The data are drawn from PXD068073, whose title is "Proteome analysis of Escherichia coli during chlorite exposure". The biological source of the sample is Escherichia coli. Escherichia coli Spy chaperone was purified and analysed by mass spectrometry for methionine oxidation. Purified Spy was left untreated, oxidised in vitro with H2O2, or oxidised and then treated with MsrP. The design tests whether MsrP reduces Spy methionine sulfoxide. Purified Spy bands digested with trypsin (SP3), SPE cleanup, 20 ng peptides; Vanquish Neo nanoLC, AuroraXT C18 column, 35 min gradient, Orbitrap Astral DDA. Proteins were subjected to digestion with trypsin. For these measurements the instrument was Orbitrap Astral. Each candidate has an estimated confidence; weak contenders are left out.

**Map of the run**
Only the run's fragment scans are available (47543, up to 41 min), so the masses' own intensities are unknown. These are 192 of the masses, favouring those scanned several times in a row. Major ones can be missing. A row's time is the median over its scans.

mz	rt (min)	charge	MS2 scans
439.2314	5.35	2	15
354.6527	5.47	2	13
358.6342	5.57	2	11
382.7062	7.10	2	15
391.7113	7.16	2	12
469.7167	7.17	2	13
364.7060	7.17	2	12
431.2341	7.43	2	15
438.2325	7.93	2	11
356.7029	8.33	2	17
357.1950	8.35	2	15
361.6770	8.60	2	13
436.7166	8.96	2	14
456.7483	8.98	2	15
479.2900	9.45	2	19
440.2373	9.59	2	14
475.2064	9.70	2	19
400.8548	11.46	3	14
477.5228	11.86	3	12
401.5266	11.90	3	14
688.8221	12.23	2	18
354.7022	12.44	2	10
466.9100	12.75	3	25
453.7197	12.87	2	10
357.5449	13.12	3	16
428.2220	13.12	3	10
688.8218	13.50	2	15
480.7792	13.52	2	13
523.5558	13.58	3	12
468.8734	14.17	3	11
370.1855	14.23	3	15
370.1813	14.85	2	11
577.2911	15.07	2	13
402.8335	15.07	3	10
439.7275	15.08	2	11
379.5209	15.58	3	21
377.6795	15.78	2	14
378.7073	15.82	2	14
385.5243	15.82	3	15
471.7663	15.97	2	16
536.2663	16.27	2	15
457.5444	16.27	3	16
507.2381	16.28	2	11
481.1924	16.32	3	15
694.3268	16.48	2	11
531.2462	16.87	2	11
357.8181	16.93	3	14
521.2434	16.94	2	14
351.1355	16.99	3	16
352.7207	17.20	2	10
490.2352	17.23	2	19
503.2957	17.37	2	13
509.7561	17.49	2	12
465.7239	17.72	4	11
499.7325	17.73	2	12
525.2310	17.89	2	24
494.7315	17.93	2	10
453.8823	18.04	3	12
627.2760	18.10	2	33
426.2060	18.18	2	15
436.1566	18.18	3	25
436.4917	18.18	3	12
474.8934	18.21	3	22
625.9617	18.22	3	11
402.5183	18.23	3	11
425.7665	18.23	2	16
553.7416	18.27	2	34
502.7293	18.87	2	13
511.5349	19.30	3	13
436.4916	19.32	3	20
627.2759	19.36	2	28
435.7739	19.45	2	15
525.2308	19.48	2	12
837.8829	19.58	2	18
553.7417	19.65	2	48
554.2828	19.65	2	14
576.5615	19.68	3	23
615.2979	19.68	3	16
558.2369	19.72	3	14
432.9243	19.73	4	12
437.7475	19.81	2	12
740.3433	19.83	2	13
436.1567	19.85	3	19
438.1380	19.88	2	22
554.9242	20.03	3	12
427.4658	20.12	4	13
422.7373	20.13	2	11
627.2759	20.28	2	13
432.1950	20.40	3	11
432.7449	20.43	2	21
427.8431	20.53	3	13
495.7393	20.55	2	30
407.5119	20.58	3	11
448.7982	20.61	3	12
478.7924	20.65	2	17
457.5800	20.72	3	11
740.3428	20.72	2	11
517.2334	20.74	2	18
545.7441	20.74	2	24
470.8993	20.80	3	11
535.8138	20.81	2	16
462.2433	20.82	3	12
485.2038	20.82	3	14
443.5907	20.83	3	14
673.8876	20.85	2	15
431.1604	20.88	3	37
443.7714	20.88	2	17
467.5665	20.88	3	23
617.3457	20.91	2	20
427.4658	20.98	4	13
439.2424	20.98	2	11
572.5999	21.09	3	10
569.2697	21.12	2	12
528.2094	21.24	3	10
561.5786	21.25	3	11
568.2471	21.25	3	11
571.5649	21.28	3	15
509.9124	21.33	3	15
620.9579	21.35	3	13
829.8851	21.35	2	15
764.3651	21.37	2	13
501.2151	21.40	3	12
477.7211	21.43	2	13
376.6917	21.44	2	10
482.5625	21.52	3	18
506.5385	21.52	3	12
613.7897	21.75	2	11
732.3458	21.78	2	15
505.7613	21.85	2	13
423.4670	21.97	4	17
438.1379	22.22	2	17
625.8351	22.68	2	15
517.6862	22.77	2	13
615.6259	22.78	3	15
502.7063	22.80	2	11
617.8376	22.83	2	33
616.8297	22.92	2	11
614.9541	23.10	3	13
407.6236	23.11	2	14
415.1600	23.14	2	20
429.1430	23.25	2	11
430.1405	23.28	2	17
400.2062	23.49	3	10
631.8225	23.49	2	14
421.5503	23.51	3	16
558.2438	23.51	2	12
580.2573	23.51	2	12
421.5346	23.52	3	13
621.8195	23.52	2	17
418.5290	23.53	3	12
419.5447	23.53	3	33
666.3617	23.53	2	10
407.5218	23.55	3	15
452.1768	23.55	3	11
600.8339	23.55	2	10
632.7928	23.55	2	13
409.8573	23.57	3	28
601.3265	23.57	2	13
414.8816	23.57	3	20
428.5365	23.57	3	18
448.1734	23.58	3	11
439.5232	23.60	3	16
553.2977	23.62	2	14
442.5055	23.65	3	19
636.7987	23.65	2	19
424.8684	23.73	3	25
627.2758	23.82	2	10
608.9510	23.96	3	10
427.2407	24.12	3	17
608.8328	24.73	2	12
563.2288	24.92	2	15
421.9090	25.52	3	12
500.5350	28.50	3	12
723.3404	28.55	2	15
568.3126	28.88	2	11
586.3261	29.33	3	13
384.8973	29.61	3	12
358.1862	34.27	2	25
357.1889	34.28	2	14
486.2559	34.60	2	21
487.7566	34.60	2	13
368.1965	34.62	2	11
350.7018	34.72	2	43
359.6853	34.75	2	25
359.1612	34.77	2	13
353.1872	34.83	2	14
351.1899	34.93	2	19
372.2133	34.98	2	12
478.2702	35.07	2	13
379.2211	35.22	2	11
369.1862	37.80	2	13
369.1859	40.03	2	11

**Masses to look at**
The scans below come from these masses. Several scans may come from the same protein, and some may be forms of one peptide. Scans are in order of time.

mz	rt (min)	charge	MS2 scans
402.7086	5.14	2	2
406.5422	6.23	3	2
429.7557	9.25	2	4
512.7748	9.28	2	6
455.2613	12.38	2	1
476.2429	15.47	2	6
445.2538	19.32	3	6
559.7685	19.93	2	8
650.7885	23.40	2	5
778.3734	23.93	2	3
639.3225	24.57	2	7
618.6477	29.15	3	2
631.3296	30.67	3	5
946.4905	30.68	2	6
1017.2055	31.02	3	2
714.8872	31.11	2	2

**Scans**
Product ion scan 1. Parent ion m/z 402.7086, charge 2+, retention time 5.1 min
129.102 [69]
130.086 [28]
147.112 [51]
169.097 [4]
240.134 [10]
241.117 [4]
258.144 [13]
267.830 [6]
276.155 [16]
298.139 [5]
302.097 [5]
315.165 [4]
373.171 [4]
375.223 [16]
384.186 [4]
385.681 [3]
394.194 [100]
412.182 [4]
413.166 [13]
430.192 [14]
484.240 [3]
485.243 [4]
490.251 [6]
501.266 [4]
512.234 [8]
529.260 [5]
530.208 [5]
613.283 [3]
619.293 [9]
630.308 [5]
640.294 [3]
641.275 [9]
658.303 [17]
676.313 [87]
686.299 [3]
First choice: KGEDVEK [near certain, 99%]
From: Small ribosomal subunit protein uS3 (rpsC, P0A7V5)
Peaks accounted for:
  129.102 y1-H2O
  130.086 y1-NH3
  147.112 y1
  169.097 b2-NH3
  258.144 y2-H2O
  276.155 y2
  298.139 b3-NH3
  302.097 int. GED
  315.165 b3
  375.223 y3
  394.194 prec-NH3^2
  412.182 b4-H2O
  413.166 b4-NH3
  430.192 b4
  490.251 y4
  501.266 a5
  512.234 b5-NH3
  529.260 b5
  619.293 y5
  630.308 a6
  640.294 b6-H2O
  641.275 b6-NH3
  658.303 b6
  676.313 y6

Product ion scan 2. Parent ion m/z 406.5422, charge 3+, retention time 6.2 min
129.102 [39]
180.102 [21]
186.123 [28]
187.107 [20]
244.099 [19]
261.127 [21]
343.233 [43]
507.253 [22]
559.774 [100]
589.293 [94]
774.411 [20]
First choice: VSQEGKPSETR [very likely, 90%]
From: Ribosomal large subunit pseudouridine synthase C (rluC, P0AA39)
Peaks accounted for:
  186.123 int. GK
  187.107 b2
  507.253 y9-H2O^2
  559.774 y10^2
  589.293 y5
  774.411 y7

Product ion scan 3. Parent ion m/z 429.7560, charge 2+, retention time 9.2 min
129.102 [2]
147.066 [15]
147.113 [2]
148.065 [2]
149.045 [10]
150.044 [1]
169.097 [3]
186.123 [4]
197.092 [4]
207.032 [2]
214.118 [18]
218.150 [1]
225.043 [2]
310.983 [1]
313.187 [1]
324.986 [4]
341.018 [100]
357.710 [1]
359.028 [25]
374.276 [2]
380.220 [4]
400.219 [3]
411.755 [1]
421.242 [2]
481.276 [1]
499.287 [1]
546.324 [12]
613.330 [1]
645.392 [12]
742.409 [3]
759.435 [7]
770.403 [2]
First choice: VNVGDKVK [near certain, 99%]
From: Dihydrolipoyllysine-residue acetyltransferase component of pyruvate dehydrogenase complex (aceF, P06959)
Peaks accounted for:
  129.102 y1-H2O
  147.113 y1
  186.123 a2
  197.092 b2-NH3
  214.118 b2
  313.187 b3
  374.276 y3
  380.220 y7^2
  400.219 int. VGDK
  421.242 prec-NH3^2
  546.324 y5
  613.330 b6
  645.392 y6
  742.409 y7-NH3
  759.435 y7

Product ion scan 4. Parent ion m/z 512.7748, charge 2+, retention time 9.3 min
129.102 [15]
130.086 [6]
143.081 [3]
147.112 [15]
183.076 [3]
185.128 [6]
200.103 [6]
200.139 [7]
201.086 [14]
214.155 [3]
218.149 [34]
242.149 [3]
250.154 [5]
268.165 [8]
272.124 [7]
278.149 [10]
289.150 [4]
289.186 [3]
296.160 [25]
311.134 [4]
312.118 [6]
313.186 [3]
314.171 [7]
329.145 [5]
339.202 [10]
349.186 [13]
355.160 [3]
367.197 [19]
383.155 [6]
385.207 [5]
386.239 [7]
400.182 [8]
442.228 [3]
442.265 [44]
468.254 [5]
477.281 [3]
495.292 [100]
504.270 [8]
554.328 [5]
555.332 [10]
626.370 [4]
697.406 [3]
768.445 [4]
First choice: QEAAAPAPAAK [very likely, 95%]; or QAEAAPAPAAK [long shot, 5%]
From: Dihydrolipoyllysine-residue acetyltransferase component of pyruvate dehydrogenase complex (aceF, P06959)
Peaks accounted for (first sequence):
  129.102 y1-H2O
  130.086 y1-NH3
  147.112 y1
  200.139 y2-H2O
  218.149 y2
  272.124 int. EAA
  289.186 y3
  311.134 b3-H2O
  312.118 b3-NH3
  313.186 y7^2
  329.145 b3
  383.155 b4-NH3
  386.239 y4
  400.182 b4
  554.328 y6

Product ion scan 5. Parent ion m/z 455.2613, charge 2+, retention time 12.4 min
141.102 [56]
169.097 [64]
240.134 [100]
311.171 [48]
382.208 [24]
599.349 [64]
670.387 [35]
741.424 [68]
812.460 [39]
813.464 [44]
First choice: PAAAPAAAAAK [very likely, 90%]
From: Dihydrolipoyllysine-residue acetyltransferase component of pyruvate dehydrogenase complex (aceF, P06959)
Peaks accounted for:
  141.102 a2
  169.097 b2
  240.134 b3
  311.171 b4
  382.208 int. PAAAA
  599.349 y7
  670.387 y8
  741.424 y9
  812.460 y10

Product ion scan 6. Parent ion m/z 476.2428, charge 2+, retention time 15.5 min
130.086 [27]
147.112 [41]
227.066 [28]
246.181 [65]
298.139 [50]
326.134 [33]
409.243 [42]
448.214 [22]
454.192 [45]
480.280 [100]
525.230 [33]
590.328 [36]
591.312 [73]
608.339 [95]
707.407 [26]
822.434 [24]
First choice: EDVQAYVK [near certain, 99%]
From: Dihydrolipoyllysine-residue acetyltransferase component of pyruvate dehydrogenase complex (aceF, P06959)
Peaks accounted for:
  130.086 y1-NH3
  147.112 y1
  227.066 b2-H2O
  246.181 y2
  326.134 b3-H2O
  409.243 y3
  454.192 b4-H2O
  480.280 y4
  525.230 b5-H2O
  591.312 y5-NH3
  608.339 y5
  707.407 y6
  822.434 y7

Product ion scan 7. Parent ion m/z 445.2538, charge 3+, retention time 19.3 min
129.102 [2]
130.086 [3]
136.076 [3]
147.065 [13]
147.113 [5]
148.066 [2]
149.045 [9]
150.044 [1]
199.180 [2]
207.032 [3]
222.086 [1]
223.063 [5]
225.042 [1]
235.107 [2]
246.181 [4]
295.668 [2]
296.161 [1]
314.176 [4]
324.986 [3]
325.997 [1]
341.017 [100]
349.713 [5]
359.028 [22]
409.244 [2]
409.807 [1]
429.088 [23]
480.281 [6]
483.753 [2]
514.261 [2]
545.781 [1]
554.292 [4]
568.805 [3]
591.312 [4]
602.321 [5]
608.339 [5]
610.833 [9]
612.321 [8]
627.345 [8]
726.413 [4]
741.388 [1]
Against scan 6, the neutral mass is about 382.27 Da heavier. Recurring here: that scan's y1, y2, y3, y4 and y5.
First choice: ILREDVQAYVK [near certain, 99%]
From: Dihydrolipoyllysine-residue acetyltransferase component of pyruvate dehydrogenase complex (aceF, P06959)
Peaks accounted for:
  129.102 y1-H2O
  130.086 y1-NH3
  136.076 immonium Y
  147.113 y1
  199.180 a2
  246.181 y2
  296.161 y5-NH3^2
  314.176 b5^2
  409.244 y3
  480.281 y4
  514.261 int. LRED
  545.781 y9-NH3^2
  554.292 y9^2
  591.312 y5-NH3
  602.321 y10-NH3^2
  608.339 y5
  610.833 y10^2
  627.345 b5
  726.413 b6

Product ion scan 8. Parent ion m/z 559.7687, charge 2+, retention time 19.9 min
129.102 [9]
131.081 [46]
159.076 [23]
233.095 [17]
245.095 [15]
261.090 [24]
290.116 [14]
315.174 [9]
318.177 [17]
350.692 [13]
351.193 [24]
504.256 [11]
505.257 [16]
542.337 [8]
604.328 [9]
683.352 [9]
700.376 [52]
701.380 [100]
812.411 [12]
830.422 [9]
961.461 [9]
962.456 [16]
First choice: SAMEPVWNGK [near certain, 99%]
From: Dihydrolipoyllysine-residue acetyltransferase component of pyruvate dehydrogenase complex (aceF, P06959)
Peaks accounted for:
  129.102 y1-H2O
  131.081 a2
  159.076 b2
  290.116 b3
  318.177 y3
  350.692 y6^2
  504.256 y4
  683.352 y6-NH3
  700.376 y6

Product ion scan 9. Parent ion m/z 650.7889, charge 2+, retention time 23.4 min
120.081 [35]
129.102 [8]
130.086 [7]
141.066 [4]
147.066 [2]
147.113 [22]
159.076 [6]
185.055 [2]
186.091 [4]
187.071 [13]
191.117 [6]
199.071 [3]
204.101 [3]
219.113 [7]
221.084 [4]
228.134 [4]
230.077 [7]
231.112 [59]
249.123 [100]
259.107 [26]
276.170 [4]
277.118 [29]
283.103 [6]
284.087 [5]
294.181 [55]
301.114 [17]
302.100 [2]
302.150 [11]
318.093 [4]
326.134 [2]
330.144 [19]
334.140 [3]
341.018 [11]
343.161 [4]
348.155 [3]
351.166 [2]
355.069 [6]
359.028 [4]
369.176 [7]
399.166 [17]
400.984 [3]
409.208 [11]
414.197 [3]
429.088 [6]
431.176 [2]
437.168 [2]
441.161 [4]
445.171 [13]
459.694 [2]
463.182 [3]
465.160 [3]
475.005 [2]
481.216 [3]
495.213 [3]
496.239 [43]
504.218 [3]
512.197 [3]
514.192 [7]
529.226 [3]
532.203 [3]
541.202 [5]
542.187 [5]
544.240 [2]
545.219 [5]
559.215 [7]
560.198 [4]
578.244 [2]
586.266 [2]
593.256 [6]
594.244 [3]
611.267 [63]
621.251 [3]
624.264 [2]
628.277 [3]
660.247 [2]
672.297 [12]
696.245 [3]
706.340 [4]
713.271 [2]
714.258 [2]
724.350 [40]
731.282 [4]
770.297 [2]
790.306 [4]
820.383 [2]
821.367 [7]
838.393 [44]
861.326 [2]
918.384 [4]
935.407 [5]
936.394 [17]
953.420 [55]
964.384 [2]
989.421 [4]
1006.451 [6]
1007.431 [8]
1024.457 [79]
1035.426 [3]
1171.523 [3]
First choice: EFADNLDSDFK [near certain, 99%]
From: Small ribosomal subunit protein uS3 (rpsC, P0A7V5)
Peaks accounted for:
  120.081 immonium F
  129.102 y1-H2O
  130.086 y1-NH3
  147.113 y1
  159.076 int. AD-CO
  187.071 int. AD
  191.117 int. FA-CO
  219.113 int. FA
  228.134 int. NL
  230.077 int. DN
  249.123 a2
  259.107 b2-H2O
  276.170 y2-H2O
  277.118 b2
  294.181 y2
  301.114 int. ADN
  318.093 int. DSD
  330.144 b3-H2O
  334.140 int. FAD
  343.161 int. DNL
  348.155 b3
  409.208 y3
  414.197 int. ADNL
  431.176 int. LDSD
  445.171 b4-H2O
  463.182 b4
  465.160 int. DSDF
  496.239 y4
  504.218 y9-NH3^2
  559.215 b5-H2O
  560.198 b5-NH3
  586.266 y10^2
  593.256 y5-H2O
  594.244 y5-NH3
  611.267 y5
  672.297 b6-H2O
  706.340 y6-H2O
  724.350 y6
  820.383 y7-H2O
  821.367 y7-NH3
  838.393 y7
  935.407 y8-H2O
  936.394 y8-NH3
  953.420 y8
  1006.451 y9-H2O
  1007.431 y9-NH3
  1024.457 y9
  1171.523 y10

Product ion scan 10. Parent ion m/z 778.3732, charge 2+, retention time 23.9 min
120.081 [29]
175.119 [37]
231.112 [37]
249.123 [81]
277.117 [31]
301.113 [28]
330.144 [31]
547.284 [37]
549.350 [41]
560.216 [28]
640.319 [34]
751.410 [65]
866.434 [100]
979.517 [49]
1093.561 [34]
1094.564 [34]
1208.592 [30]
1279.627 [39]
Relative to scan 9, the neutral mass is about 255.17 Da heavier. Recurring here: scan 9's b2. Shifted by that mass: scan 9's y2 to 549.350 (y4 here), y4 to 751.410 (y6 here), y5 to 866.434 (y7 here), y6 to 979.517 (y8 here), y7 to 1093.561 (y9 here).
First choice: EFADNLDSDFKVR [near certain, 99%]
From: Small ribosomal subunit protein uS3 (rpsC, P0A7V5)
Peaks accounted for:
  120.081 immonium F
  175.119 y1
  249.123 a2
  277.117 b2
  301.113 int. ADN
  330.144 b3-H2O
  547.284 y9^2
  549.350 y4
  640.319 y11^2
  751.410 y6
  866.434 y7
  979.517 y8
  1093.561 y9
  1094.564 y9 13C
  1208.592 y10
  1279.627 y11

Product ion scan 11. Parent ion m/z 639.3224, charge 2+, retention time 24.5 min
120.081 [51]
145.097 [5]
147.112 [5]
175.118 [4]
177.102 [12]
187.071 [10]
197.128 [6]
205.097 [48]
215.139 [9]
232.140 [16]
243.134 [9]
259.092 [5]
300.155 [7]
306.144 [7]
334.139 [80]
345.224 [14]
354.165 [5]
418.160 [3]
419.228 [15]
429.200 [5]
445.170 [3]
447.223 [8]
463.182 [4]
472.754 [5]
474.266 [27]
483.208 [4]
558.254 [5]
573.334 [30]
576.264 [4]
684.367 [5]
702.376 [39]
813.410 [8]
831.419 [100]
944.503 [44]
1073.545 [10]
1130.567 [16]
First choice: FGEIEEVELGR [near certain, 99%]
From: Dihydrolipoyllysine-residue acetyltransferase component of pyruvate dehydrogenase complex (aceF, P06959)
Peaks accounted for:
  120.081 immonium F
  175.118 y1
  177.102 a2
  187.071 int. GE
  205.097 b2
  215.139 int. EI-CO
  232.140 y2
  243.134 int. EI
  259.092 int. EE
  300.155 int. GEI
  306.144 a3
  334.139 b3
  345.224 y3
  419.228 a4
  429.200 int. GEIE
  447.223 b4
  472.754 y8^2
  474.266 y4
  558.254 b5-H2O
  573.334 y5
  576.264 b5
  684.367 y6-H2O
  702.376 y6
  813.410 y7-H2O
  831.419 y7
  944.503 y8
  1073.545 y9
  1130.567 y10

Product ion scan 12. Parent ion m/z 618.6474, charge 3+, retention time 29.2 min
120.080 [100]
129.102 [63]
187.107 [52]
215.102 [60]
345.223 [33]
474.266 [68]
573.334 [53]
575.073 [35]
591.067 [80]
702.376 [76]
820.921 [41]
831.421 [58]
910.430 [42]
Against scan 11, the neutral mass is about 576.29 Da heavier. Shared peaks include that scan's y3, y4, y5, y6 and y7. Shifted by that mass: that scan's b3 to 910.430 (b8 here).
First choice: VDFSKFGEIEEVELGR [very likely, 90%]
From: Dihydrolipoyllysine-residue acetyltransferase component of pyruvate dehydrogenase complex (aceF, P06959)
Peaks accounted for:
  120.080 immonium F
  187.107 a2
  215.102 b2
  345.223 y3
  474.266 y4
  573.334 y5
  702.376 y6
  831.421 y7
  910.430 b8

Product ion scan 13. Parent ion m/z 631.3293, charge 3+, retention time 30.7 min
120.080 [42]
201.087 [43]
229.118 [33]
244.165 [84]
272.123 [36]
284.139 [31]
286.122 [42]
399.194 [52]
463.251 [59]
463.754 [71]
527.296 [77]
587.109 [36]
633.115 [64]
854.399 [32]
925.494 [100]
First choice: AEAAPAATGGGIPGMLPWPK [very likely, 90%]
From: Dihydrolipoyllysine-residue acetyltransferase component of pyruvate dehydrogenase complex (aceF, P06959)
Peaks accounted for:
  201.087 b2
  244.165 y2
  272.123 b3
  284.139 int. PW
  286.122 int. PGM
  463.251 y8^2
  527.296 y4
  854.399 b11
  925.494 y8

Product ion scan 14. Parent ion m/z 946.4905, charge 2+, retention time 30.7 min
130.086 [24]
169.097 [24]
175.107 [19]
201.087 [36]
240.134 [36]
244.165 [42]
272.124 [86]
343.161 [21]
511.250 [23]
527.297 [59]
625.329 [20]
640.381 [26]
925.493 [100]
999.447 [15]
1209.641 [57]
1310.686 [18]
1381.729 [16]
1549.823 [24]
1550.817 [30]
Same neutral mass as scan 13, at another charge and at about the same time. Recurring here: that scan's b2, b3, y2, y4 and y8.
First choice: AEAAPAATGGGIPGMLPWPK [near certain, 99%]
From: Dihydrolipoyllysine-residue acetyltransferase component of pyruvate dehydrogenase complex (aceF, P06959)
Peaks accounted for:
  130.086 y1-NH3
  169.097 int. AP
  201.087 b2
  240.134 int. AAP
  244.165 y2
  272.124 b3
  343.161 b4
  511.250 b6
  527.297 y4
  640.381 y5
  925.493 y8
  1209.641 y12
  1310.686 y13
  1381.729 y14
  1549.823 y16
  1550.817 y16 13C

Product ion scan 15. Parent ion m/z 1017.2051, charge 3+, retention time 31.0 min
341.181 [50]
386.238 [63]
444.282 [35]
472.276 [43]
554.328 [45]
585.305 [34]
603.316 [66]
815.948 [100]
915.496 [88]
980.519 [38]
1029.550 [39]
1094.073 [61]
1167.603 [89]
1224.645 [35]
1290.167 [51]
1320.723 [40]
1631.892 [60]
First choice: TGSLIMIFEVEGAAPAAAPAKQEAAAPAPAAK [very likely, 90%]
From: Dihydrolipoyllysine-residue acetyltransferase component of pyruvate dehydrogenase complex (aceF, P06959)
Peaks accounted for:
  341.181 b4-H2O
  386.238 y4
  444.282 a5
  472.276 b5
  554.328 y6
  585.305 b6-H2O
  603.316 b6
  815.948 y18^2
  915.496 y21^2
  1029.550 y23^2
  1094.073 y24^2
  1167.603 y25^2
  1320.723 y14

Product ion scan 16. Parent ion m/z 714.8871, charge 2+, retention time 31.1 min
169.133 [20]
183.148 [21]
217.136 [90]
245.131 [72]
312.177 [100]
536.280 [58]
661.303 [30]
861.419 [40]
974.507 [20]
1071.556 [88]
First choice: LMLPISLSFDHR [near certain, 99%]
From: Dihydrolipoyllysine-residue acetyltransferase component of pyruvate dehydrogenase complex (aceF, P06959)
Peaks accounted for:
  217.136 a2
  245.131 b2
  312.177 y2
  536.280 y9^2
  661.303 y5
  861.419 y7
  974.507 y8
  1071.556 y9

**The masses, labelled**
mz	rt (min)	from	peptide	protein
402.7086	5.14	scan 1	KGEDVEK	rpsC
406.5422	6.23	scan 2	VSQEGKPSETR	rluC
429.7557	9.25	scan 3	VNVGDKVK	aceF
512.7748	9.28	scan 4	QEAAAPAPAAK	aceF
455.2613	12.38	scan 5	PAAAPAAAAAK	aceF
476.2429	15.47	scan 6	EDVQAYVK	aceF
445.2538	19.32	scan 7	ILREDVQAYVK	aceF
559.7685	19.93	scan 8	SAMEPVWNGK	aceF
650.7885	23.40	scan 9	EFADNLDSDFK	rpsC
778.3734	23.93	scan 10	EFADNLDSDFKVR	rpsC
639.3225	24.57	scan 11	FGEIEEVELGR	aceF
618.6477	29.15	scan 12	VDFSKFGEIEEVELGR	aceF
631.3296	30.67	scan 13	AEAAPAATGGGIPGMLPWPK	aceF
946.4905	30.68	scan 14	AEAAPAATGGGIPGMLPWPK	aceF
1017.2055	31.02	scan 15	TGSLIMIFEVEGAAPAAAPAKQEAAAPAPAAK	aceF
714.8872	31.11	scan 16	LMLPISLSFDHR	aceF

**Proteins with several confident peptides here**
- Scans 1, 9 and 10: 3 peptides of Small ribosomal subunit protein uS3 (rpsC, P0A7V5). These scans cover residues 28-40 and 80-86 of its 233 residues.
- Scans 3, 4, 5, 6, 7, 8, 11, 12, 13, 14, 15 and 16: 11 peptides of Dihydrolipoyllysine-residue acetyltransferase component of pyruvate dehydrogenase complex (aceF, P06959). These scans cover residues 96-106, 263-302, 356-366, 372-407, 578-587 and 593-604 of its 630 residues.